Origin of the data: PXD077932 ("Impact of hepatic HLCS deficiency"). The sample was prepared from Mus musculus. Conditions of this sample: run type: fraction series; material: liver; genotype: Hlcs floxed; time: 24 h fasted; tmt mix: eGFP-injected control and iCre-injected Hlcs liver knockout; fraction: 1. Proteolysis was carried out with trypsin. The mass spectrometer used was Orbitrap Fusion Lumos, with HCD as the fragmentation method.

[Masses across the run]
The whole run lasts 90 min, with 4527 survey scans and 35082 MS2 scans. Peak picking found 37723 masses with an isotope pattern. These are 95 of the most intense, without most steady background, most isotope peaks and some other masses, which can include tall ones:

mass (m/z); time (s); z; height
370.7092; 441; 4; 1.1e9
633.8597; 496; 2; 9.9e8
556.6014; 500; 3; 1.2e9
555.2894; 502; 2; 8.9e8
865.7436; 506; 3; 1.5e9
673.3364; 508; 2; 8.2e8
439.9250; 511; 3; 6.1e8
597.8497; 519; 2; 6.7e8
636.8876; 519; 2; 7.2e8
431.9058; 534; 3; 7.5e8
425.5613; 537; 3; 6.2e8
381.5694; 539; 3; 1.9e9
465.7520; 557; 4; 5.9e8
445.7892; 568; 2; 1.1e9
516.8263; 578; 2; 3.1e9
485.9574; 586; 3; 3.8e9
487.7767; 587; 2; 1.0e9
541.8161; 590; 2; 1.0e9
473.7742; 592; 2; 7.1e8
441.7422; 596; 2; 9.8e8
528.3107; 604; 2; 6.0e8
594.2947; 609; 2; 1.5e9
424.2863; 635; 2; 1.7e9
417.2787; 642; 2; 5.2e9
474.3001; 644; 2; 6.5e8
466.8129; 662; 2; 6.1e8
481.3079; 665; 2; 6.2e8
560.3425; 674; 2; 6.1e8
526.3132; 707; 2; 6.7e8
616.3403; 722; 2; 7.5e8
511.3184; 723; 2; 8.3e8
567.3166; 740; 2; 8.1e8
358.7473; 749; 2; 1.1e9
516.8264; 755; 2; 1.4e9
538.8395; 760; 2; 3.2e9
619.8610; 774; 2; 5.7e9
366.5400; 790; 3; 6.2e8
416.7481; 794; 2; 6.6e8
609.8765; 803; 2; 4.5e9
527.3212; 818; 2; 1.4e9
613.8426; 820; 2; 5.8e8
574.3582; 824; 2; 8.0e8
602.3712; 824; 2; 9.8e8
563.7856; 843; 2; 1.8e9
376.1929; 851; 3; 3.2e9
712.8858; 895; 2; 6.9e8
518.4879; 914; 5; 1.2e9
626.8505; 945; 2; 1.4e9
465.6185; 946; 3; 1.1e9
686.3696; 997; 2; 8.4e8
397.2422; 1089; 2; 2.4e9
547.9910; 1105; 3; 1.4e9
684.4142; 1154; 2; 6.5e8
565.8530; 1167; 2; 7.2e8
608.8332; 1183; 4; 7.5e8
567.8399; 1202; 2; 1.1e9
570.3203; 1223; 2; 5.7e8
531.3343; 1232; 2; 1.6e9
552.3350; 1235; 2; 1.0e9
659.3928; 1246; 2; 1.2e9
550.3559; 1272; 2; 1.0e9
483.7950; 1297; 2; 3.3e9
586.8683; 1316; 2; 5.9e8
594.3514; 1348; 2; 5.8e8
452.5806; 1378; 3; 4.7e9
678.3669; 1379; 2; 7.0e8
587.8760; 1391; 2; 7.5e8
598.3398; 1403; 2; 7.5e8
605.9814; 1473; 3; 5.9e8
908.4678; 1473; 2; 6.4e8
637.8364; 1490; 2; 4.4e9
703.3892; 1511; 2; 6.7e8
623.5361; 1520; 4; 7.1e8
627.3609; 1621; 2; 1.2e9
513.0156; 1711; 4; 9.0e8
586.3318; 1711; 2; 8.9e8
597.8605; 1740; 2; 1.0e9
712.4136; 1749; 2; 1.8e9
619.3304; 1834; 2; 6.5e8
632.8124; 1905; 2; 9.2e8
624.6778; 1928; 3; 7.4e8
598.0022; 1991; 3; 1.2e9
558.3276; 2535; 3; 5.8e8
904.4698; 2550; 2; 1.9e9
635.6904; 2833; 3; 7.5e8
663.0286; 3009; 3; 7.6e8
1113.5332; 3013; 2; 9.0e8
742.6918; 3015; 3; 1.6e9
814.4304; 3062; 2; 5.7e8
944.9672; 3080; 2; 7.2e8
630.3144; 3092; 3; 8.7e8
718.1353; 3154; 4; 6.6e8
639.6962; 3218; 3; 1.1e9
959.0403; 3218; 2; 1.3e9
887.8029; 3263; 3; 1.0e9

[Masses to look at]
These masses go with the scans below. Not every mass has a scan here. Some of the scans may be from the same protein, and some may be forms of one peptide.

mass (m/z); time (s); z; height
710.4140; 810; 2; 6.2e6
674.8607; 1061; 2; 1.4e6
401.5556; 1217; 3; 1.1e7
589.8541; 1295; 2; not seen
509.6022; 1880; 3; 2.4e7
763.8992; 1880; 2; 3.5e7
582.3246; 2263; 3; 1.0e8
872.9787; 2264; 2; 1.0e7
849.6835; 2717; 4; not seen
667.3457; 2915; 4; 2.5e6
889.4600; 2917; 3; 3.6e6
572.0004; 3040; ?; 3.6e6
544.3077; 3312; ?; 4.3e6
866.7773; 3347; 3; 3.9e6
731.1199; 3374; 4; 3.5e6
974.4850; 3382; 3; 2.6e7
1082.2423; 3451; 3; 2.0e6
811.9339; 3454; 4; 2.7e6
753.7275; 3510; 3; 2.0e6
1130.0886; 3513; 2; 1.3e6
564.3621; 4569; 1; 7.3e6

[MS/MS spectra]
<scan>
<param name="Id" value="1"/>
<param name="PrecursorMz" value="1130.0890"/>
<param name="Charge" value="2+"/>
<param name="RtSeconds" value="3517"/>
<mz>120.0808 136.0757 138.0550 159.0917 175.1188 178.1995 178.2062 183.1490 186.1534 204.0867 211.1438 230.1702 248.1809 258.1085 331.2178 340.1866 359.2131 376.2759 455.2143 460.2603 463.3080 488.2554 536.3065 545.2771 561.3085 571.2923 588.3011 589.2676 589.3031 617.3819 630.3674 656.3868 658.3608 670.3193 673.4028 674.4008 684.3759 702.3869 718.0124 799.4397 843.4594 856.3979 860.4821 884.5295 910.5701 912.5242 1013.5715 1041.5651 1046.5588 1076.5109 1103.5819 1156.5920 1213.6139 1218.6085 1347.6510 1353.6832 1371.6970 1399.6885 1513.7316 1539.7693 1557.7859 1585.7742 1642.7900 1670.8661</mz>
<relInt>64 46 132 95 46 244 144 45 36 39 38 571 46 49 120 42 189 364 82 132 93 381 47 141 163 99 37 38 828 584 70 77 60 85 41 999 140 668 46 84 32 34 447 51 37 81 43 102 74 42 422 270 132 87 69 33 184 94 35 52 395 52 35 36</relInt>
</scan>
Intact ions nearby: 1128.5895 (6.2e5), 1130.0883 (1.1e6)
Call: [+229.1629]-EETLPLEDGWWGPGSK[+229.1629] (prob. 99%)
Source protein: Epoxide hydrolase 1 (Ephx1, Q9D379)
Ions assigned:
159.0917 imm(W)
183.1490 int. LP-CO
211.1438 int. LP
230.1702 whole tag
331.2178 a1+
340.1866 int. PLE
359.2131 b1+
376.2759 y1+
455.2143 int. PLED
460.2603 a2+
463.3080 y2+
488.2554 b2+
561.3085 a3+
571.2923 b3-H2O+
589.3031 b3+
617.3819 y4+
656.3868 y5-H2O+
674.4008 y5+
684.3759 b4-H2O+
702.3869 b4+
799.4397 b5+
843.4594 y6-NH3+
860.4821 y6+
884.5295 a6+
912.5242 b6+
1013.5715 a7+
1041.5651 b7+
1046.5588 y7+
1103.5819 y8+
1156.5920 b8+
1213.6139 b9+
1218.6085 y9+
1347.6510 y10+
1371.6970 a10+
1399.6885 b10+
1539.7693 y12-H2O+
1557.7859 y12+
1585.7742 b11+
1642.7900 b12+
1670.8661 y13+

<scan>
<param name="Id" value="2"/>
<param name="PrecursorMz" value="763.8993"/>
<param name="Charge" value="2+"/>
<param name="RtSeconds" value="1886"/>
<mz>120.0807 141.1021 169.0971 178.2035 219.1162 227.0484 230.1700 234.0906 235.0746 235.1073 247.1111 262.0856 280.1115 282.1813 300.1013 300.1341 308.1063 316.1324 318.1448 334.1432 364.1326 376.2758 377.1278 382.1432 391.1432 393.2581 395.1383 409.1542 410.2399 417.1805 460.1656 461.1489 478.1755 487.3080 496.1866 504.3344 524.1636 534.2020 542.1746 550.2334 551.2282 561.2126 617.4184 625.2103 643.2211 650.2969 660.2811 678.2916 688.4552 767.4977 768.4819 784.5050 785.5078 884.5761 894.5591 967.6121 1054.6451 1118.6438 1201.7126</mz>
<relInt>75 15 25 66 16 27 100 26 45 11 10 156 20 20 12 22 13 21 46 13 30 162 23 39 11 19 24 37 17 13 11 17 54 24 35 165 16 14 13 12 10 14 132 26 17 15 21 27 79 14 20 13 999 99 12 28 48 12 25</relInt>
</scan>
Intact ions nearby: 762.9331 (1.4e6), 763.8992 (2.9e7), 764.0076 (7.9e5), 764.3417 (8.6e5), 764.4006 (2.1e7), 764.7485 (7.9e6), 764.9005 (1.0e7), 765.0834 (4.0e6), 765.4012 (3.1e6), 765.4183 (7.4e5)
Call: TC[+57.0215]FSM[+15.9949]VPALQK[+229.1629] (prob. 99%)
Source protein: Isochorismatase domain-containing protein 2A (Isoc2a, P85094)
Ions assigned:
120.0807 imm(F)
141.1021 int. PA-CO
169.0971 int. PA
219.1162 int. M[+15.9949]V-CO
230.1700 whole tag
234.0906 a2+
235.0746 int. SM[+15.9949]
235.1073 int. FS
247.1111 int. M[+15.9949]V
262.0856 b2+
280.1115 int. C[+57.0215]F-CO
282.1813 int. PAL
308.1063 int. C[+57.0215]F
316.1324 int. SM[+15.9949]V-H2O
334.1432 int. SM[+15.9949]V
364.1326 int. FSM[+15.9949]-H2O
376.2758 y1+
377.1278 int. C[+57.0215]FS-H2O
382.1432 int. FSM[+15.9949]
391.1432 b3-H2O+
393.2581 y5++
395.1383 int. C[+57.0215]FS
409.1542 b3+
410.2399 int. PALQ
478.1755 b4-H2O+
487.3080 y2-NH3+
496.1866 b4+
504.3344 y2+
542.1746 int. C[+57.0215]FSM[+15.9949]
617.4184 y3+
625.2103 b5-H2O+
643.2211 b5+
678.2916 b6-CH4SO+
688.4552 y4+
768.4819 y5-NH3+
785.5078 y5+
884.5761 y6+
967.6121 y7-CH4SO+
1054.6451 y8-CH4SO+
1118.6438 y8+
1201.7126 y9-CH4SO+

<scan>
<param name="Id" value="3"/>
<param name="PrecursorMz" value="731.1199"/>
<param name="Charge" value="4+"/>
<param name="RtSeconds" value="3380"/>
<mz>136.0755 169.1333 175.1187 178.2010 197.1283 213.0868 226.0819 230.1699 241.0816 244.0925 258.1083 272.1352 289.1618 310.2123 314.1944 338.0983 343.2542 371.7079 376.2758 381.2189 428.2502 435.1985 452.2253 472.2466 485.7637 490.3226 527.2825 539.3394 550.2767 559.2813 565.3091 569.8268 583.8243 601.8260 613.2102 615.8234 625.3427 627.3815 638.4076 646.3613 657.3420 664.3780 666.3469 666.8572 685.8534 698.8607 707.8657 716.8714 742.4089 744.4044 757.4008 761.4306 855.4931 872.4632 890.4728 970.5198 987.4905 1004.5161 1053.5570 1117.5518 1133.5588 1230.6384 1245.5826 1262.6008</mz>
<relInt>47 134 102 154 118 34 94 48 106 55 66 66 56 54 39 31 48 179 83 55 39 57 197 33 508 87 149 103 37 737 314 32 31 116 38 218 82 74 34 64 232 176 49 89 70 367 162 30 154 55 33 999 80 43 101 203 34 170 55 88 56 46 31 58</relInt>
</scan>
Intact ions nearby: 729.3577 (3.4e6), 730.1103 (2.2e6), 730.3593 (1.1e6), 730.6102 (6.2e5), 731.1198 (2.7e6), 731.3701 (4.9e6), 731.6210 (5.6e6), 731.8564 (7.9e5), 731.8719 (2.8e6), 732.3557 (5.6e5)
Call: [+229.1629]-IFHDLDM[+15.9949]LTTVQEENEPVIYNR (prob. 99%)
Source protein: Serine beta-lactamase-like protein LACTB, mitochondrial (Lactb, Q9EP89)
Ions assigned:
136.0755 imm(Y)
169.1333 int. PV-CO
175.1187 y1+
197.1283 int. PV
226.0819 int. EN-H2O
230.1699 whole tag
244.0925 int. EN
258.1083 int. QE
272.1352 y2-NH3+
289.1618 y2+
310.2123 int. PVI
314.1944 b3++
343.2542 b1+
371.7079 b4++
381.2189 y6++
428.2502 b5++
435.1985 y3-NH3+
452.2253 y3+
485.7637 b6++
490.3226 b2+
550.2767 b7-H2O++
559.2813 b7++
565.3091 y4+
615.8234 b8++
627.3815 b3+
657.3420 b9-H2O++
664.3780 y5+
666.3469 b9++
707.8657 b10-H2O++
716.8714 b10++
742.4089 b4+
744.4044 y6-NH3+
757.4008 b11-H2O++
761.4306 y6+
855.4931 b5+
872.4632 y7-H2O+
890.4728 y7+
970.5198 b6+
987.4905 y8-NH3+
1004.5161 y8+
1053.5570 b7-CH4SO+
1117.5518 b7+
1133.5588 y9+
1230.6384 b8+
1245.5826 y10-NH3+
1262.6008 y10+

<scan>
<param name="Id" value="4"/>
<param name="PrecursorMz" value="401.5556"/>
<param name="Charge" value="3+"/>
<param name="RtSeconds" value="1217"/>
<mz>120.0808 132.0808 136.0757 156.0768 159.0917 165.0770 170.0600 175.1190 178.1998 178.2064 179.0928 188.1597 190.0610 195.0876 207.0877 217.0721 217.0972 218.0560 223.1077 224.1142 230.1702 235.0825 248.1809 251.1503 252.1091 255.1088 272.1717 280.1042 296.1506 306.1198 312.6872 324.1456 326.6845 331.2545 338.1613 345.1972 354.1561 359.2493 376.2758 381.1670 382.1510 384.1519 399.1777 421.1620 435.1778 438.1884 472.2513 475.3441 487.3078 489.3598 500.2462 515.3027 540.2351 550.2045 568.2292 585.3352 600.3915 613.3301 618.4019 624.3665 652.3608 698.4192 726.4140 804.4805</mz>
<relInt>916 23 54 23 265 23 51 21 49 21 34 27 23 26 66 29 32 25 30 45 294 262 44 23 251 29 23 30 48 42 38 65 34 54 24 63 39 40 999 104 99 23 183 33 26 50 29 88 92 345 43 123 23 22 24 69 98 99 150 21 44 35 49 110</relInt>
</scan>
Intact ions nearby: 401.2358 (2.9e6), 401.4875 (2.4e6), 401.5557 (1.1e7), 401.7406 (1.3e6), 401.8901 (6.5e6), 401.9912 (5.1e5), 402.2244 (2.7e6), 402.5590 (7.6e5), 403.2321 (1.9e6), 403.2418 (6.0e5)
Call: FNHWELK[+229.1629] (prob. 95%)
Source protein: Bifunctional glutamate/proline--tRNA ligase (Eprs1, Q8CGC7)
Ions assigned:
120.0808 imm(F)
159.0917 imm(W)
224.1142 int. NH-CO
230.1702 whole tag
252.1091 int. NH
296.1506 int. HW-CO
324.1456 int. HW
359.2493 y1-NH3+
376.2758 y1+
381.1670 b3-H2O+
382.1510 b3-NH3+
399.1777 b3+
438.1884 int. NHW
489.3598 y2+
568.2292 b4-NH3+
600.3915 y3-H2O+
618.4019 y3+
804.4805 y4+

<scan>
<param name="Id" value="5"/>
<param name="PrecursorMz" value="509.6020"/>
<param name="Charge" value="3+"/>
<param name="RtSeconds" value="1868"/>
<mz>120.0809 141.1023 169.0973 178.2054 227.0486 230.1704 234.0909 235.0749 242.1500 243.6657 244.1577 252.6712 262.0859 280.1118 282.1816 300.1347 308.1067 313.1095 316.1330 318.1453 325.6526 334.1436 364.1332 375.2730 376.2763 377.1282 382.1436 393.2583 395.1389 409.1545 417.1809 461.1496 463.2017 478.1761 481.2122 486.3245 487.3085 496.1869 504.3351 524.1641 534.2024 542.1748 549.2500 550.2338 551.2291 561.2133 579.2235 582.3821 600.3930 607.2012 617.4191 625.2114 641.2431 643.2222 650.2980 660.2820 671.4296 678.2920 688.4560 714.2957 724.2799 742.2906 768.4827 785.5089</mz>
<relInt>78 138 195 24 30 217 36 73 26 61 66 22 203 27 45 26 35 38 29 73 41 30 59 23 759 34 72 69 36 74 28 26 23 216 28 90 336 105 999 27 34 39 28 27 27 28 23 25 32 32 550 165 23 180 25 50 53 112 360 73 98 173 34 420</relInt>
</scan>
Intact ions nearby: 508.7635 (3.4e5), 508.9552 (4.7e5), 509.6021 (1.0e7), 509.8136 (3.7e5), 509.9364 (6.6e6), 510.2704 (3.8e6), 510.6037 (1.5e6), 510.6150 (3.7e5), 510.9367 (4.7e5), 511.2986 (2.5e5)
The same neutral mass as scan 2, at another charge and at about the same time. The peaks in common include that scan's b4+, b5+, y1+, y2+, y3+, y4+, y5+ and y5++.
Call: TC[+57.0215]FSM[+15.9949]VPALQK[+229.1629] (prob. 99%)
Source protein: Isochorismatase domain-containing protein 2A (Isoc2a, P85094)
Ions assigned:
120.0809 imm(F)
141.1023 int. PA-CO
169.0973 int. PA
230.1704 whole tag
234.0909 a2+
235.0749 int. SM[+15.9949]
242.1500 int. LQ
244.1577 y2-NH3++
252.6712 y2++
262.0859 b2+
280.1118 int. C[+57.0215]F-CO
282.1816 int. PAL
308.1067 int. C[+57.0215]F
316.1330 int. SM[+15.9949]V-H2O
334.1436 int. SM[+15.9949]V
364.1332 int. FSM[+15.9949]-H2O
376.2763 y1+
377.1282 int. C[+57.0215]FS-H2O
382.1436 int. FSM[+15.9949]
393.2583 y5++
395.1389 int. C[+57.0215]FS
409.1545 b3+
478.1761 b4-H2O+
481.2122 int. FSM[+15.9949]V
486.3245 y2-H2O+
487.3085 y2-NH3+
496.1869 b4+
504.3351 y2+
542.1748 int. C[+57.0215]FSM[+15.9949]
579.2235 b5-CH4SO+
600.3930 y3-NH3+
617.4191 y3+
625.2114 b5-H2O+
643.2222 b5+
671.4296 y4-NH3+
678.2920 b6-CH4SO+
688.4560 y4+
714.2957 a6+
724.2799 b6-H2O+
742.2906 b6+
768.4827 y5-NH3+
785.5089 y5+

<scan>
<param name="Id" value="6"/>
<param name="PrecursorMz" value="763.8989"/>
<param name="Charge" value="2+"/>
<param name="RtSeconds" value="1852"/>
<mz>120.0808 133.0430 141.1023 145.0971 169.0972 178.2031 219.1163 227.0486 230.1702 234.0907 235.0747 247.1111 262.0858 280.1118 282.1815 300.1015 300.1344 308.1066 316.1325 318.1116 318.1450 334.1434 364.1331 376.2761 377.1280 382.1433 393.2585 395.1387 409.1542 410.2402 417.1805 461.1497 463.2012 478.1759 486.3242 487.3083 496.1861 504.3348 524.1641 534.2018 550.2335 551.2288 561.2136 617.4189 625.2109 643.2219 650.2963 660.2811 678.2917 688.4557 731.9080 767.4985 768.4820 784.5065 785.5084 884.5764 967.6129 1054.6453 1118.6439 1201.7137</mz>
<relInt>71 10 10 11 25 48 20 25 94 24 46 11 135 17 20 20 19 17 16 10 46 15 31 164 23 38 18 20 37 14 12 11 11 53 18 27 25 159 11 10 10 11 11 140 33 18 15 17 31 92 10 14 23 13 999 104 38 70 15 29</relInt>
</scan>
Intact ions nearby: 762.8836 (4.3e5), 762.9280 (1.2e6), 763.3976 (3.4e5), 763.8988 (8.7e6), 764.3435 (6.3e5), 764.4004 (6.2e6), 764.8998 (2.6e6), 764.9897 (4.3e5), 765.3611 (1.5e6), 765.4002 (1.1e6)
Same precursor as scan 2. The peaks in common include that scan's y1+, y2+, y3+, y4+, y5+, y5++, y6+ and y8+.
Call: TC[+57.0215]FSM[+15.9949]VPALQK[+229.1629] (prob. 99%)
Source protein: Isochorismatase domain-containing protein 2A (Isoc2a, P85094)
Ions assigned:
120.0808 imm(F)
133.0430 imm(C(cam))
141.1023 int. PA-CO
169.0972 int. PA
219.1163 int. M[+15.9949]V-CO
230.1702 whole tag
234.0907 a2+
235.0747 int. SM[+15.9949]
247.1111 int. M[+15.9949]V
262.0858 b2+
280.1118 int. C[+57.0215]F-CO
282.1815 int. PAL
308.1066 int. C[+57.0215]F
316.1325 int. SM[+15.9949]V-H2O
334.1434 int. SM[+15.9949]V
364.1331 int. FSM[+15.9949]-H2O
376.2761 y1+
377.1280 int. C[+57.0215]FS-H2O
382.1433 int. FSM[+15.9949]
393.2585 y5++
395.1387 int. C[+57.0215]FS
409.1542 b3+
410.2402 int. PALQ
478.1759 b4-H2O+
486.3242 y2-H2O+
487.3083 y2-NH3+
496.1861 b4+
504.3348 y2+
617.4189 y3+
625.2109 b5-H2O+
643.2219 b5+
678.2917 b6-CH4SO+
688.4557 y4+
768.4820 y5-NH3+
785.5084 y5+
884.5764 y6+
967.6129 y7-CH4SO+
1054.6453 y8-CH4SO+
1118.6439 y8+
1201.7137 y9-CH4SO+

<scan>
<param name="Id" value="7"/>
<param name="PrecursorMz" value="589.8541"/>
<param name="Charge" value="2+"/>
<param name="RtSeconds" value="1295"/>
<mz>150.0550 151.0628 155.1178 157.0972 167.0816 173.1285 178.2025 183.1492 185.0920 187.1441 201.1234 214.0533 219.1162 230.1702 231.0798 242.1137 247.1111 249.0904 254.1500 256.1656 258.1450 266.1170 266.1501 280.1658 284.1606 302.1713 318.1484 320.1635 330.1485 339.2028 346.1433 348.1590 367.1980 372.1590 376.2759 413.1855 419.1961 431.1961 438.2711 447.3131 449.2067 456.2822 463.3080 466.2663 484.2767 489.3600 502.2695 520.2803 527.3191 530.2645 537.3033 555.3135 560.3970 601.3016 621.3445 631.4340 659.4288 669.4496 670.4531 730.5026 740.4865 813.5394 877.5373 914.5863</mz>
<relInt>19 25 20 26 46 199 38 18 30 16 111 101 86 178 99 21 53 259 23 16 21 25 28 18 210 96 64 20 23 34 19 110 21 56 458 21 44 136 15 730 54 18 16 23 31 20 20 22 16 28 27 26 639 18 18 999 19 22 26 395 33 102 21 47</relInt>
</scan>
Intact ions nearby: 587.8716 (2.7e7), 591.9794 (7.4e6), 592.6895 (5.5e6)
Call: SLTM[+15.9949]VALAK[+229.1629] (prob. 99%)
Source protein: Serine beta-lactamase-like protein LACTB, mitochondrial (Lactb, Q9EP89)
Ions assigned:
173.1285 a2+
201.1234 b2+
219.1162 int. M[+15.9949]V-CO
230.1702 whole tag
231.0798 int. TM[+15.9949]-H2O
247.1111 int. M[+15.9949]V
249.0904 int. TM[+15.9949]
256.1656 int. ALA
284.1606 b3-H2O+
302.1713 b3+
318.1484 int. M[+15.9949]VA
330.1485 int. TM[+15.9949]V-H2O
348.1590 int. TM[+15.9949]V
376.2759 y1+
419.1961 int. TM[+15.9949]VA
431.1961 b4-H2O+
447.3131 y2+
449.2067 b4+
484.2767 b5-CH4SO+
530.2645 b5-H2O+
555.3135 b6-CH4SO+
560.3970 y3+
601.3016 b6-H2O+
631.4340 y4+
730.5026 y5+
813.5394 y6-CH4SO+
877.5373 y6+
914.5863 y7-CH4SO+

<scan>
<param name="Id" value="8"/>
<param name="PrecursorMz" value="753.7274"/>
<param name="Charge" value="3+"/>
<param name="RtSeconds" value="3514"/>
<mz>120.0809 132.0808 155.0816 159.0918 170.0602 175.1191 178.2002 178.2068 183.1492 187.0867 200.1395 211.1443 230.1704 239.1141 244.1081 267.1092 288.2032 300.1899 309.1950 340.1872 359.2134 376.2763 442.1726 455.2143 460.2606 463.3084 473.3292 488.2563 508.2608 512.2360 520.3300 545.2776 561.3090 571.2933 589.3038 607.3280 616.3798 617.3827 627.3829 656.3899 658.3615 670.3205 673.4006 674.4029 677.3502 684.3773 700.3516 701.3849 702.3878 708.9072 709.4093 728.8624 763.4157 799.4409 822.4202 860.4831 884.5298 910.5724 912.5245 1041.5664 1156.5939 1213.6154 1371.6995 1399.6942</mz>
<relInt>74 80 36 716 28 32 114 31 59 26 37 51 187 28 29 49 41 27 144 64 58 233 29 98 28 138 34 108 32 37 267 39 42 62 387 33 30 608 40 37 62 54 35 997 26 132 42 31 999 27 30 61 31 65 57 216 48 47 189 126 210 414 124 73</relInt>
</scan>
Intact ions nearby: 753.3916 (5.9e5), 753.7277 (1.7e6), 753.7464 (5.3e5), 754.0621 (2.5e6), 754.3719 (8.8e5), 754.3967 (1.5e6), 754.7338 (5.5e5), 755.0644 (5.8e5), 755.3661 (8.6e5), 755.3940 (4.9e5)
Same neutral mass as scan 1, in a different charge state and at about the same time. The peaks in common include that scan's b8+, b9+, b10+, y1+, y2+, y4+, y5+ and y6+.
Call: [+229.1629]-EETLPLEDGWWGPGSK[+229.1629] (prob. 99%)
Source protein: Epoxide hydrolase 1 (Ephx1, Q9D379)
Ions assigned:
155.0816 int. GP
159.0918 imm(W)
183.1492 int. LP-CO
211.1443 int. LP
230.1704 whole tag
244.1081 int. GW
300.1899 y4-H2O++
309.1950 y4++
340.1872 int. PLE
359.2134 b1+
376.2763 y1+
455.2143 int. PLED
460.2606 a2+
463.3084 y2+
488.2563 b2+
512.2360 int. PLEDG
520.3300 y3+
561.3090 a3+
571.2933 b3-H2O+
589.3038 b3+
617.3827 y4+
656.3899 y5-H2O+
674.4029 y5+
684.3773 b4-H2O+
702.3878 b4+
799.4409 b5+
860.4831 y6+
884.5298 a6+
912.5245 b6+
1041.5664 b7+
1156.5939 b8+
1213.6154 b9+
1371.6995 a10+
1399.6942 b10+

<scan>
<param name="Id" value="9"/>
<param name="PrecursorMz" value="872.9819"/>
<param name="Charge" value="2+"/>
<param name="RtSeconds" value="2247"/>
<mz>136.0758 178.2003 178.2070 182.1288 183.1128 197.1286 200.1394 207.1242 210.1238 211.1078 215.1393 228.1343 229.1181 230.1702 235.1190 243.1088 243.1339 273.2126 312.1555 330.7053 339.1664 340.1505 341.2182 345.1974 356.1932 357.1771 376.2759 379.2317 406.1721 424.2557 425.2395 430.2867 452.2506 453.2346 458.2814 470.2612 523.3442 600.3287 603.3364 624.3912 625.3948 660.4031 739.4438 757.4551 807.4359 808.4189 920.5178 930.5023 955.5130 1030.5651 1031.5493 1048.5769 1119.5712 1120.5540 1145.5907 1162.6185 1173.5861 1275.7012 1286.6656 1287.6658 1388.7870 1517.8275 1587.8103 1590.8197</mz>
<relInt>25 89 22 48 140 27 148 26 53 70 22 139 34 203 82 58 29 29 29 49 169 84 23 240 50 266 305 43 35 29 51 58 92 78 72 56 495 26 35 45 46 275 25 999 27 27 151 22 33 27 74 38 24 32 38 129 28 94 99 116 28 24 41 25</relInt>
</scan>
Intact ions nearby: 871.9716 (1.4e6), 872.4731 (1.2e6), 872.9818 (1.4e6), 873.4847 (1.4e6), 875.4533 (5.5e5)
Call: QVEILNQYPHFK[+229.1629] (prob. 99%)
Source protein: Epoxide hydrolase 1 (Ephx1, Q9D379)
Ions assigned:
136.0758 imm(Y)
200.1394 a2+
207.1242 int. PH-CO
210.1238 b2-H2O+
211.1078 b2-NH3+
215.1393 int. EI-CO
228.1343 b2+
229.1181 int. VE
230.1702 whole tag
235.1190 int. PH
243.1088 int. NQ
243.1339 int. EI
339.1664 b3-H2O+
340.1505 b3-NH3+
341.2182 int. ILN
356.1932 int. LNQ
357.1771 b3+
376.2759 y1+
406.1721 int. NQY
452.2506 b4-H2O+
453.2346 b4-NH3+
470.2612 b4+
523.3442 y2+
660.4031 y3+
739.4438 y4-H2O+
757.4551 y4+
807.4359 b7-H2O+
808.4189 b7-NH3+
920.5178 y5+
1031.5493 y6-NH3+
1048.5769 y6+
1145.5907 y7-NH3+
1162.6185 y7+
1275.7012 y8+
1388.7870 y9+
1517.8275 y10+

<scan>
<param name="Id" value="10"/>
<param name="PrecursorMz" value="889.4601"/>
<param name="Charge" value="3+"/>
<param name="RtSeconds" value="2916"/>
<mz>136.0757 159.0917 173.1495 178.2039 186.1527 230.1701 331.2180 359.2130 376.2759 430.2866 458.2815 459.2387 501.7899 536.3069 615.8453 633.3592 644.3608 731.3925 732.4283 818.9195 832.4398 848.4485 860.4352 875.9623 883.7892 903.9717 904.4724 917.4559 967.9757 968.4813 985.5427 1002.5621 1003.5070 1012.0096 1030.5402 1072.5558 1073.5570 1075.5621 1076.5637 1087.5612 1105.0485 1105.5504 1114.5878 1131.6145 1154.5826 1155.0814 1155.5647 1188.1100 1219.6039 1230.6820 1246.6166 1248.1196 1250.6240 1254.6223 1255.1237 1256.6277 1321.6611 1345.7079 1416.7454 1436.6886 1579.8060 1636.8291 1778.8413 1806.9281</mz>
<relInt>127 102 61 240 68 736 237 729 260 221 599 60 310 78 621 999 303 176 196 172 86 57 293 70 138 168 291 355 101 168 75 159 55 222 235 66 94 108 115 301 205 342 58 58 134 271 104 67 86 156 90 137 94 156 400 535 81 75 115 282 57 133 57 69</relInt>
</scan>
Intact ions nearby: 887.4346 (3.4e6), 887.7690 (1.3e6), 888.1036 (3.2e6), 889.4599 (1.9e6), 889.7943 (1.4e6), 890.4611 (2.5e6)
Call: [+229.1629]-EVWSEGLGYADVENRVPC[+57.0215]K[+229.1629] (prob. 99%)
Source protein: Serine beta-lactamase-like protein LACTB, mitochondrial (Lactb, Q9EP89)
Ions assigned:
136.0757 imm(Y)
159.0917 imm(W)
230.1701 whole tag
331.2180 a1+
359.2130 b1+
376.2759 y1+
430.2866 a2+
458.2815 b2+
501.7899 y6++
536.3069 y2+
615.8453 y8++
633.3592 y3+
644.3608 b3+
731.3925 b4+
732.4283 y4+
818.9195 y12++
832.4398 a5+
860.4352 b5+
883.7892 parent-NH3+++
903.9717 y14++
904.4724 y14++ iso1
917.4559 b6+
967.9757 b15++
968.4813 b15++ iso1
985.5427 y6-NH3+
1002.5621 y6+
1012.0096 y16++
1030.5402 b7+
1087.5612 b8+
1105.0485 y17++
1105.5504 y17++ iso1
1114.5878 y7-NH3+
1131.6145 y7+
1154.5826 y18++
1155.0814 y18++ iso1
1230.6820 y8+
1250.6240 b9+
1321.6611 b10+
1345.7079 y9+
1416.7454 y10+
1436.6886 b11+
1579.8060 y11+
1636.8291 y12+
1778.8413 b14+
1806.9281 y14+

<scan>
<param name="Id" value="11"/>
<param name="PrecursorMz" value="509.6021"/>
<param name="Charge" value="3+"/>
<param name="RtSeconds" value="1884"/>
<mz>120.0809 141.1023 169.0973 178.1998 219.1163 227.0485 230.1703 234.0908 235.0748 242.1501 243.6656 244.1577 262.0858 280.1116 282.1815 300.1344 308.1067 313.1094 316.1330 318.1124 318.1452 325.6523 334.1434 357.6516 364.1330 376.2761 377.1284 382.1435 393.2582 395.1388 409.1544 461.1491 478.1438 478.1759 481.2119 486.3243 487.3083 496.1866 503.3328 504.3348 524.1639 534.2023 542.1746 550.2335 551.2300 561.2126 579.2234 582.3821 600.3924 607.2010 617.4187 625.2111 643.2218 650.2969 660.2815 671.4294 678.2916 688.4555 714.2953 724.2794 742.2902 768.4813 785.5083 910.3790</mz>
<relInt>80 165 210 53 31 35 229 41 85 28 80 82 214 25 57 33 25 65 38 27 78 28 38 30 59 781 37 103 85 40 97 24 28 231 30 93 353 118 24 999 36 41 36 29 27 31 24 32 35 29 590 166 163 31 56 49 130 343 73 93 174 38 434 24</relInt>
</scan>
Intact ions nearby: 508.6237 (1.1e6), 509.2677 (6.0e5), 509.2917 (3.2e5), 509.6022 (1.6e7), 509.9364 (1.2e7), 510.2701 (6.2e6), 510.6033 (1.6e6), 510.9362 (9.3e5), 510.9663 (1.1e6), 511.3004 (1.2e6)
Same precursor as scan 5 and at about the same time. Recurring here: scan 5's b5+, b6+, y1+, y2+, y3+, y4+, y5+ and y5++.
Call: TC[+57.0215]FSM[+15.9949]VPALQK[+229.1629] (prob. 99%)
Source protein: Isochorismatase domain-containing protein 2A (Isoc2a, P85094)
Ions assigned:
120.0809 imm(F)
141.1023 int. PA-CO
169.0973 int. PA
230.1703 whole tag
234.0908 a2+
235.0748 int. SM[+15.9949]
242.1501 int. LQ
244.1577 y2-NH3++
262.0858 b2+
280.1116 int. C[+57.0215]F-CO
282.1815 int. PAL
308.1067 int. C[+57.0215]F
316.1330 int. SM[+15.9949]V-H2O
334.1434 int. SM[+15.9949]V
364.1330 int. FSM[+15.9949]-H2O
376.2761 y1+
377.1284 int. C[+57.0215]FS-H2O
382.1435 int. FSM[+15.9949]
393.2582 y5++
395.1388 int. C[+57.0215]FS
409.1544 b3+
478.1759 b4-H2O+
481.2119 int. FSM[+15.9949]V
486.3243 y2-H2O+
487.3083 y2-NH3+
496.1866 b4+
504.3348 y2+
542.1746 int. C[+57.0215]FSM[+15.9949]
579.2234 b5-CH4SO+
600.3924 y3-NH3+
617.4187 y3+
625.2111 b5-H2O+
643.2218 b5+
671.4294 y4-NH3+
678.2916 b6-CH4SO+
688.4555 y4+
714.2953 a6+
724.2794 b6-H2O+
742.2902 b6+
768.4813 y5-NH3+
785.5083 y5+
910.3790 b8+

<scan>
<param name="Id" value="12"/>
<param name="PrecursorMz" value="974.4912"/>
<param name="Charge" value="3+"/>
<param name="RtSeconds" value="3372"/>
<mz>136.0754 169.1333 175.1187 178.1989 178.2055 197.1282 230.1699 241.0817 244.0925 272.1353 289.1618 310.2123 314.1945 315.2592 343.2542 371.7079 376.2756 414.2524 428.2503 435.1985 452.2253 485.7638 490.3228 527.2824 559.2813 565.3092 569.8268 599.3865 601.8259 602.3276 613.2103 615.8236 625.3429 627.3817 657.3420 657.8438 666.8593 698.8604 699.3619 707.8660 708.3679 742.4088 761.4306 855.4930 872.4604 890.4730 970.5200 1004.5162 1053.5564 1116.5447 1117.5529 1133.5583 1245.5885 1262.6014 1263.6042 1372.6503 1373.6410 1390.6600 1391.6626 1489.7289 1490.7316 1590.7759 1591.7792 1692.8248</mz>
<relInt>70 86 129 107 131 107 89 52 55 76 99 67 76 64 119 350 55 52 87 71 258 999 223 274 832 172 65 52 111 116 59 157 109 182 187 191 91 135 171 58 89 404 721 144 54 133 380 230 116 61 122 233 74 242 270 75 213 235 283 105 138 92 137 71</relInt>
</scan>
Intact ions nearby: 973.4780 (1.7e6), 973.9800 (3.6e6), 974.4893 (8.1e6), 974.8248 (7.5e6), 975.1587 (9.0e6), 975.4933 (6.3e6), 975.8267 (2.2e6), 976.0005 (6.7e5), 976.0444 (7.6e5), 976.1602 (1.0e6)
Same neutral mass as scan 3, at another charge and at about the same time. The peaks in common include that scan's y2+, y3+, y4+, y6+, y7+, y8+, y9+ and y10+.
Call: [+229.1629]-IFHDLDM[+15.9949]LTTVQEENEPVIYNR (prob. 99%)
Source protein: Serine beta-lactamase-like protein LACTB, mitochondrial (Lactb, Q9EP89)
Ions assigned:
136.0754 imm(Y)
169.1333 int. PV-CO
175.1187 y1+
197.1282 int. PV
230.1699 whole tag
244.0925 int. EN
272.1353 y2-NH3+
289.1618 y2+
310.2123 int. PVI
314.1945 b3++
315.2592 a1+
343.2542 b1+
371.7079 b4++
428.2503 b5++
435.1985 y3-NH3+
452.2253 y3+
485.7638 b6++
490.3228 b2+
559.2813 b7++
565.3092 y4+
599.3865 a3+
615.8236 b8++
627.3817 b3+
657.3420 b9-H2O++
657.8438 b9-H2O++ iso1
707.8660 b10-H2O++
708.3679 b10-H2O++ iso1
742.4088 b4+
761.4306 y6+
855.4930 b5+
872.4604 y7-H2O+
890.4730 y7+
970.5200 b6+
1004.5162 y8+
1053.5564 b7-CH4SO+
1117.5529 b7+
1133.5583 y9+
1262.6014 y10+
1263.6042 y10+ iso1
1372.6503 y11-H2O+
1373.6410 y11-NH3+
1390.6600 y11+
1391.6626 y11+ iso1
1489.7289 y12+
1490.7316 y12+ iso1
1590.7759 y13+
1591.7792 y13+ iso1

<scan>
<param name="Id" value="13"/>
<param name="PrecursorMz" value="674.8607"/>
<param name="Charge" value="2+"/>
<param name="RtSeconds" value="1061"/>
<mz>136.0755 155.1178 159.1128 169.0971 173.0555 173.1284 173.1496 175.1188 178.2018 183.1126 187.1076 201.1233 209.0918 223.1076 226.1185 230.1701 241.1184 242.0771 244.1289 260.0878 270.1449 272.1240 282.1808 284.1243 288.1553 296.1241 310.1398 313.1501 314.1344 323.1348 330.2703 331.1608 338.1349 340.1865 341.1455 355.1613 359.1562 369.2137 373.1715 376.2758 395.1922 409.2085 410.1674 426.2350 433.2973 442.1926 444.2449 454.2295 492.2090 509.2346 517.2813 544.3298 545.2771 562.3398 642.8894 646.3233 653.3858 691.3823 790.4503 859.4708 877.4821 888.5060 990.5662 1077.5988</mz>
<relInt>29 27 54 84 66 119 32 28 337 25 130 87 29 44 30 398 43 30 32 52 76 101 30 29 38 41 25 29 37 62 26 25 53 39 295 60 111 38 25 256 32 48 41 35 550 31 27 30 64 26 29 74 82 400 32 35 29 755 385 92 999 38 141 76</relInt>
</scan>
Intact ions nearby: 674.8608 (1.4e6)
Call: GDVSISVEEGK[+229.1629] (prob. 99%)
Source protein: Bifunctional glutamate/proline--tRNA ligase (Eprs1, Q8CGC7)
Ions assigned:
159.1128 int. VS-CO
169.0971 int. VS-H2O
173.0555 b2+
173.1284 int. SI-CO
183.1126 int. SI-H2O
187.1076 int. VS
201.1233 int. SI
230.1701 whole tag
244.1289 a3+
270.1449 int. SIS-H2O
272.1240 b3+
288.1553 int. SIS
331.1608 a4+
341.1455 b4-H2O+
359.1562 b4+
376.2758 y1+
433.2973 y2+
454.2295 b5-H2O+
544.3298 y3-H2O+
562.3398 y3+
691.3823 y4+
790.4503 y5+
859.4708 y6-H2O+
877.4821 y6+
990.5662 y7+
1077.5988 y8+

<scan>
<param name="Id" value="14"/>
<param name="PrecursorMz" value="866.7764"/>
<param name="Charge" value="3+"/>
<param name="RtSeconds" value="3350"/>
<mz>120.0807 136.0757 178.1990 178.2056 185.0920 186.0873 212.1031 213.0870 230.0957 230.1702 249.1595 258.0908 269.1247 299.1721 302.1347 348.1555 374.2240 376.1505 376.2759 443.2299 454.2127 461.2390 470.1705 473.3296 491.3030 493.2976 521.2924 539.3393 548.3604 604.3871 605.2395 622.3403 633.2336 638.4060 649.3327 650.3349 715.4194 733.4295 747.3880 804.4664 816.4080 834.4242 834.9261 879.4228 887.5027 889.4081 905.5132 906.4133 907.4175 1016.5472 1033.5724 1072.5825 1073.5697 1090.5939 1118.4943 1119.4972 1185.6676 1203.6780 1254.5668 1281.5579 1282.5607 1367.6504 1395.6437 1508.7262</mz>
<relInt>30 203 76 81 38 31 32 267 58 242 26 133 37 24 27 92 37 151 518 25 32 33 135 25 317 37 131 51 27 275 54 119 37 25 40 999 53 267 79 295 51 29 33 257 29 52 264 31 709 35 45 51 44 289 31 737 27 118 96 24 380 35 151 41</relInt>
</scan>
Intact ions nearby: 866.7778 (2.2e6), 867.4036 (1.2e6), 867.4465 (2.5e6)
Call: [+229.1629]-GSFEPC[+57.0215]PDYILGQTAEIDK[+229.1629] (prob. 99%)
Source protein: Leucine-rich repeat flightless-interacting protein 1 (Lrrfip1, Q3UZ39)
Ions assigned:
120.0807 imm(F)
136.0757 imm(Y)
185.0920 int. PD-CO
186.0873 int. GQ
213.0870 int. PD
230.0957 int. PC[+57.0215]-CO
230.1702 whole tag
258.0908 int. PC[+57.0215]
299.1721 int. LGQ
302.1347 int. TAE
374.2240 b2+
376.1505 int. PDY
376.2759 y1+
470.1705 int. PC[+57.0215]PD
491.3030 y2+
493.2976 a3+
521.2924 b3+
604.3871 y3+
622.3403 a4+
633.2336 int. PC[+57.0215]PDY
650.3349 b4+
715.4194 y4-H2O+
733.4295 y4+
747.3880 b5+
804.4664 y5+
879.4228 a6+
887.5027 y6-H2O+
889.4081 b6-H2O+
905.5132 y6+
907.4175 b6+
1016.5472 y7-NH3+
1033.5724 y7+
1072.5825 y8-H2O+
1073.5697 y8-NH3+
1090.5939 y8+
1119.4972 b8+
1185.6676 y9-H2O+
1203.6780 y9+
1254.5668 a9+
1282.5607 b9+
1367.6504 a10+
1395.6437 b10+
1508.7262 b11+

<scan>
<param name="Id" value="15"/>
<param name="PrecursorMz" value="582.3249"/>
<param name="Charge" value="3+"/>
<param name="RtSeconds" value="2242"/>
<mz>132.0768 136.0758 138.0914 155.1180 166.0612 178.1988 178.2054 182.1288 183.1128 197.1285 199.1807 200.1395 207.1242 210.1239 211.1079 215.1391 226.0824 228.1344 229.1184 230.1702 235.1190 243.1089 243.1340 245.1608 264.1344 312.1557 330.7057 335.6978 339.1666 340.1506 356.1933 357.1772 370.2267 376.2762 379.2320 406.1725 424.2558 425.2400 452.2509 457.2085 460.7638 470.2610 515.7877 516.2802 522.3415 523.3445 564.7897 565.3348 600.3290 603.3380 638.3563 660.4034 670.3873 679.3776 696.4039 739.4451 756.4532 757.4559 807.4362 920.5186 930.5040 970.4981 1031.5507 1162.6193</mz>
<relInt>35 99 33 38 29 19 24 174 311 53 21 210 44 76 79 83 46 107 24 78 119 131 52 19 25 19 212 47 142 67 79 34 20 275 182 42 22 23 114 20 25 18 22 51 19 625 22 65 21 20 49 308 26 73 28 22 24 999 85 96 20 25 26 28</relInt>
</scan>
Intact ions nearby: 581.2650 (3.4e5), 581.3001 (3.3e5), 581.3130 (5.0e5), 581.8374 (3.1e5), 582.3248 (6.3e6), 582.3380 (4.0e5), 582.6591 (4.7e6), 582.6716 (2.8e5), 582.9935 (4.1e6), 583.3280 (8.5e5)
Same neutral mass as scan 9, at another charge and at about the same time. Recurring here: scan 9's b3+, b4+, y1+, y2+, y3+, y4+, y5+ and y7+.
Call: QVEILNQYPHFK[+229.1629] (prob. 99%)
Source protein: Epoxide hydrolase 1 (Ephx1, Q9D379)
Ions assigned:
136.0758 imm(Y)
200.1395 a2+
207.1242 int. PH-CO
210.1239 b2-H2O+
211.1079 b2-NH3+
215.1391 int. EI-CO
228.1344 b2+
229.1184 int. VE
230.1702 whole tag
235.1190 int. PH
243.1089 int. NQ
243.1340 int. EI
330.7057 y3++
339.1666 b3-H2O+
340.1506 b3-NH3+
356.1933 int. LNQ
357.1772 b3+
376.2762 y1+
379.2320 y4++
406.1725 int. NQY
452.2509 b4-H2O+
460.7638 y5++
470.2610 b4+
516.2802 y6-NH3++
523.3445 y2+
565.3348 b5-H2O+
638.3563 y8++
660.4034 y3+
679.3776 b6-H2O+
739.4451 y4-H2O+
757.4559 y4+
807.4362 b7-H2O+
920.5186 y5+
970.4981 b8-H2O+
1031.5507 y6-NH3+
1162.6193 y7+

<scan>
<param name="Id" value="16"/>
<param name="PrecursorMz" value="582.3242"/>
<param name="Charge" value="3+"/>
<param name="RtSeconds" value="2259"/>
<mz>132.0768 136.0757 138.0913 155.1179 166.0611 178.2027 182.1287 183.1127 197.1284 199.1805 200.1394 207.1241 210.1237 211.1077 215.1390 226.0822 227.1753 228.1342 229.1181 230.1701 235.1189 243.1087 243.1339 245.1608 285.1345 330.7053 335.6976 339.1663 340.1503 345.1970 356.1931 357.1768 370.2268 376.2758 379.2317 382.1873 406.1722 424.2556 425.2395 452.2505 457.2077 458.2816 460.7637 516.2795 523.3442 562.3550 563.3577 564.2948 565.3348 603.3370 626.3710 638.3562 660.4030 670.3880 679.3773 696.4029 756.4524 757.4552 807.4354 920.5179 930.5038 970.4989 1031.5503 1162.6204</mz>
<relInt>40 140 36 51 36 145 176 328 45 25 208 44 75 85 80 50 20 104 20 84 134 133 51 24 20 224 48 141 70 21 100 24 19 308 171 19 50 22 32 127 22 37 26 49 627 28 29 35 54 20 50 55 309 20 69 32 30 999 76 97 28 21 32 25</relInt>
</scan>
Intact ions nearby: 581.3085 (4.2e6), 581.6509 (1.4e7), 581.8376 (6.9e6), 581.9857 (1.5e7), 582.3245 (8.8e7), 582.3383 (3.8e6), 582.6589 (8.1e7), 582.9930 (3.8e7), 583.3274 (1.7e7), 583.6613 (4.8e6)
The same neutral mass as scan 9, in a different charge state and at about the same time. Recurring here: scan 9's b2+, b3+, y1+, y2+, y3+, y4+, y5+ and y7+.
Call: QVEILNQYPHFK[+229.1629] (prob. 99%)
Source protein: Epoxide hydrolase 1 (Ephx1, Q9D379)
Ions assigned:
136.0757 imm(Y)
199.1805 int. IL-CO
200.1394 a2+
207.1241 int. PH-CO
210.1237 b2-H2O+
211.1077 b2-NH3+
215.1390 int. EI-CO
227.1753 int. IL
228.1342 b2+
229.1181 int. VE
230.1701 whole tag
235.1189 int. PH
243.1087 int. NQ
243.1339 int. EI
285.1345 int. HF
330.7053 y3++
339.1663 b3-H2O+
340.1503 b3-NH3+
356.1931 int. LNQ
357.1768 b3+
376.2758 y1+
379.2317 y4++
382.1873 int. PHF
406.1722 int. NQY
452.2505 b4-H2O+
460.7637 y5++
516.2795 y6-NH3++
523.3442 y2+
565.3348 b5-H2O+
638.3562 y8++
660.4030 y3+
679.3773 b6-H2O+
757.4552 y4+
807.4354 b7-H2O+
920.5179 y5+
970.4989 b8-H2O+
1031.5503 y6-NH3+
1162.6204 y7+

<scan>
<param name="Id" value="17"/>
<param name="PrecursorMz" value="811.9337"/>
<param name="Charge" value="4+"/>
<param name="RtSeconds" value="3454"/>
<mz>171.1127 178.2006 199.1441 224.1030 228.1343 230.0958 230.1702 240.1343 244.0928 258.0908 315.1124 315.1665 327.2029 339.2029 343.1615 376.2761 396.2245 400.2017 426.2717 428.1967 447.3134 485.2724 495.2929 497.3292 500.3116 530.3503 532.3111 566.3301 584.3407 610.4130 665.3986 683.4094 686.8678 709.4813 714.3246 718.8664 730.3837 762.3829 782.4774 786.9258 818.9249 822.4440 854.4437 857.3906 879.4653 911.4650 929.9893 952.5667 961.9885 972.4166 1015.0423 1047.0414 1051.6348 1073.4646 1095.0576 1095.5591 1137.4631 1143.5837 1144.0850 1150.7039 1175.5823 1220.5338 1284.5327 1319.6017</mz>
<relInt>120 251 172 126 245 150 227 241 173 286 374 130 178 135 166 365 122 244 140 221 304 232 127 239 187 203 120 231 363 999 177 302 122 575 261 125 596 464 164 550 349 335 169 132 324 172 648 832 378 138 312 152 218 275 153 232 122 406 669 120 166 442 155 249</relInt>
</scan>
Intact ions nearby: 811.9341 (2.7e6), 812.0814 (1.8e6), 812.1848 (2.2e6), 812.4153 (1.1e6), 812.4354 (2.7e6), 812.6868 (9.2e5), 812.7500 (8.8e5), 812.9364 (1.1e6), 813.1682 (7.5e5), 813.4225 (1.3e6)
Call: VASVQVVVIPC[+57.0215]GITNALSEEDREALM[+15.9949]AK[+229.1629] (prob. 99%)
Source protein: Bifunctional glutamate/proline--tRNA ligase (Eprs1, Q8CGC7)
Ions assigned:
171.1127 b2+
230.1702 whole tag
240.1343 b3-H2O+
315.1124 int. PC[+57.0215]G
315.1665 int. SVQ
327.2029 int. VQV
339.2029 b4-H2O+
376.2761 y1+
426.2717 int. VQVV
428.1967 int. IPC[+57.0215]G
447.3134 y2+
485.2724 b5+
500.3116 y7-CH4SO++
530.3503 y3-CH4SO+
532.3111 y7++
566.3301 b6-H2O+
584.3407 b6+
665.3986 b7-H2O+
683.4094 b7+
686.8678 y10-CH4SO++
718.8664 y10++
730.3837 y11-CH4SO++
762.3829 y11++
782.4774 b8+
786.9258 y12-CH4SO++
818.9249 y12++
822.4440 y13-CH4SO++
854.4437 y13++
879.4653 y14-CH4SO++
911.4650 y14++
929.9893 y15-CH4SO++
961.9885 y15++
1015.0423 y17-CH4SO++
1047.0414 y17++
1143.5837 y19-CH4SO++
1144.0850 y19-CH4SO++ iso1
1175.5823 y19++

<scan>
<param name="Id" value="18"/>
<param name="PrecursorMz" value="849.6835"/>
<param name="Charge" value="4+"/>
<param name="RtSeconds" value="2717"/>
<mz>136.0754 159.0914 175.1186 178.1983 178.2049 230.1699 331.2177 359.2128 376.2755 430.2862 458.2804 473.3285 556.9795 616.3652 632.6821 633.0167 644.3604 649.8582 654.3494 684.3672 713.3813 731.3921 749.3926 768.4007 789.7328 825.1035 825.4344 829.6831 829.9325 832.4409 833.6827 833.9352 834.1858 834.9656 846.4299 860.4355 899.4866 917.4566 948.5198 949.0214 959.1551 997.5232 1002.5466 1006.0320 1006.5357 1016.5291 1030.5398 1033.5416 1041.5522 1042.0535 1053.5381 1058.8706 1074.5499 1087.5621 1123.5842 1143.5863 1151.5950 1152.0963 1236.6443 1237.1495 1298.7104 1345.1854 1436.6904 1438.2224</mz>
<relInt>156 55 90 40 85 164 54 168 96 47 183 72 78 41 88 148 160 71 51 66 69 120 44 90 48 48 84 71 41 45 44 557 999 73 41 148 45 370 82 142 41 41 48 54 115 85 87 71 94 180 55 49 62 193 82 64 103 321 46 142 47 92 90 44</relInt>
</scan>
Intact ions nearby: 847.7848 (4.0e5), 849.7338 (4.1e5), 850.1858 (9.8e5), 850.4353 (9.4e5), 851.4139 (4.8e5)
Compared with scan 10, the neutral mass is about 729.35 Da heavier. Recurring here: that scan's b2+, b3+, b4+, b5+, b6+, b7+, b8+ and b11+.
Call: [+229.1629]-EVWSEGLGYADVENRVPC[+57.0215]K[+229.1629]PETVM[+15.9949]R (prob. 90%)
Source protein: Serine beta-lactamase-like protein LACTB, mitochondrial (Lactb, Q9EP89)
Ions assigned:
136.0754 imm(Y)
159.0914 imm(W)
175.1186 y1+
230.1699 whole tag
331.2177 a1+
359.2128 b1+
430.2862 a2+
458.2804 b2+
616.3652 a3+
644.3604 b3+
684.3672 y6-CH4SO+
713.3813 b4-H2O+
731.3921 b4+
832.4409 a5+
833.6827 parent-CH4SO++++
860.4355 b5+
917.4566 b6+
1002.5466 a7+
1030.5398 b7+
1087.5621 b8+
1298.7104 y9-CH4SO+
1436.6904 b11+

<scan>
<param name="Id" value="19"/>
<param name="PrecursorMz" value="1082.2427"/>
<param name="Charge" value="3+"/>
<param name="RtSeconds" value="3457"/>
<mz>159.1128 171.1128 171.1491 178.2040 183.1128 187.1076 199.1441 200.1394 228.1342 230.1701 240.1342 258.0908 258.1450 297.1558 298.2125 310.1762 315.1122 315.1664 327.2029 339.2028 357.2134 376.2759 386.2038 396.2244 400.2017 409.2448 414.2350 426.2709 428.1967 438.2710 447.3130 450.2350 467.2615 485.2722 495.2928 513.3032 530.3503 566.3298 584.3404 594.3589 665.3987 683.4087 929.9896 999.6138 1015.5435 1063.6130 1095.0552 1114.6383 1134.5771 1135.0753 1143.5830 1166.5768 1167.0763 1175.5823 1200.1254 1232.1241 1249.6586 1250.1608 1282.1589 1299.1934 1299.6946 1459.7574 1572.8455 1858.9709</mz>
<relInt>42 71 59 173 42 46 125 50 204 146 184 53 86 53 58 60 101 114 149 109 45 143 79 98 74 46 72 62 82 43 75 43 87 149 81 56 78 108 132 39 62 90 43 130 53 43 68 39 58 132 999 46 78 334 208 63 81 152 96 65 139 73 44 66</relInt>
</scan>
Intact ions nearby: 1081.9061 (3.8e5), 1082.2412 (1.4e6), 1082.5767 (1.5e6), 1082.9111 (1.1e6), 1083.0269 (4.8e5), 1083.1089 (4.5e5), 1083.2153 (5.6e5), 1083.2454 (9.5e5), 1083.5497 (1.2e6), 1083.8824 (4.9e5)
The same neutral mass as scan 17, in a different charge state and at about the same time. Recurring here: scan 17's b2+, b5+, b6+, b7+, y1+, y2+ and y19++.
Call: VASVQVVVIPC[+57.0215]GITNALSEEDREALM[+15.9949]AK[+229.1629] (prob. 90%)
Source protein: Bifunctional glutamate/proline--tRNA ligase (Eprs1, Q8CGC7)
Ions assigned:
171.1128 b2+
230.1701 whole tag
240.1342 b3-H2O+
258.1450 b3+
297.1558 int. SVQ-H2O
298.2125 int. VVV
315.1122 int. PC[+57.0215]G
315.1664 int. SVQ
327.2029 int. VQV
339.2028 b4-H2O+
357.2134 b4+
376.2759 y1+
386.2038 int. ASVQ
414.2350 int. SVQV
426.2709 int. VQVV
428.1967 int. IPC[+57.0215]G
447.3130 y2+
467.2615 b5-H2O+
485.2722 b5+
530.3503 y3-CH4SO+
566.3298 b6-H2O+
584.3404 b6+
665.3987 b7-H2O+
683.4087 b7+
999.6138 y7-CH4SO+
1063.6130 y7+
1114.6383 y8-CH4SO+
1143.5830 y19-CH4SO++
1166.5768 y19-H2O++
1167.0763 y19-NH3++
1175.5823 y19++
1200.1254 y20-CH4SO++
1232.1241 y20++
1459.7574 y11-CH4SO+
1572.8455 y12-CH4SO+
1858.9709 y15-CH4SO+

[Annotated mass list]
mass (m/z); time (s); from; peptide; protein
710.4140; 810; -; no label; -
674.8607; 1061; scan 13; GDVSISVEEGK[+229.1629]; Eprs1
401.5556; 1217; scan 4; FNHWELK[+229.1629]; Eprs1
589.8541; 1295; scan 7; SLTM[+15.9949]VALAK[+229.1629]; Lactb
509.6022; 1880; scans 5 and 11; TC[+57.0215]FSM[+15.9949]VPALQK[+229.1629]; Isoc2a
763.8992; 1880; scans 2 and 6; TC[+57.0215]FSM[+15.9949]VPALQK[+229.1629]; Isoc2a
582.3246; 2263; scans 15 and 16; QVEILNQYPHFK[+229.1629]; Ephx1
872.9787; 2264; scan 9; QVEILNQYPHFK[+229.1629]; Ephx1
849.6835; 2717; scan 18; [+229.1629]-EVWSEGLGYADVENRVPC[+57.0215]K[+229.1629]PETVM[+15.9949]R; Lactb
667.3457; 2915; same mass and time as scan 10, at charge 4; [+229.1629]-EVWSEGLGYADVENRVPC[+57.0215]K[+229.1629]; Lactb
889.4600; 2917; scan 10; [+229.1629]-EVWSEGLGYADVENRVPC[+57.0215]K[+229.1629]; Lactb
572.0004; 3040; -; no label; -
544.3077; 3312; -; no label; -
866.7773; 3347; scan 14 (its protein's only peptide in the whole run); [+229.1629]-GSFEPC[+57.0215]PDYILGQTAEIDK[+229.1629]; Lrrfip1 (rests on one peptide)
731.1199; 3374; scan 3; [+229.1629]-IFHDLDM[+15.9949]LTTVQEENEPVIYNR; Lactb
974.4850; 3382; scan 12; [+229.1629]-IFHDLDM[+15.9949]LTTVQEENEPVIYNR; Lactb
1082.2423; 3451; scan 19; VASVQVVVIPC[+57.0215]GITNALSEEDREALM[+15.9949]AK[+229.1629]; Eprs1
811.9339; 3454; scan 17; VASVQVVVIPC[+57.0215]GITNALSEEDREALM[+15.9949]AK[+229.1629]; Eprs1
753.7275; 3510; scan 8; [+229.1629]-EETLPLEDGWWGPGSK[+229.1629]; Ephx1
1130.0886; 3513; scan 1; [+229.1629]-EETLPLEDGWWGPGSK[+229.1629]; Ephx1
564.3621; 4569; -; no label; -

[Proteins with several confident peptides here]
- Scans 1, 8, 9, 15 and 16: 2 peptides of Epoxide hydrolase 1 (Ephx1, Q9D379). These scans cover residues 24-39 and 106-117 of its 455 residues.
- Scans 3, 7, 10, 12 and 18: 4 peptides of Serine beta-lactamase-like protein LACTB, mitochondrial (Lactb, Q9EP89). These scans cover residues 135-159, 166-174 and 354-375 of its 551 residues.
- Scans 4, 13, 17 and 19: 3 peptides of Bifunctional glutamate/proline--tRNA ligase (Eprs1, Q8CGC7). These scans cover residues 26-36, 1299-1326 and 1355-1361 of its 1512 residues.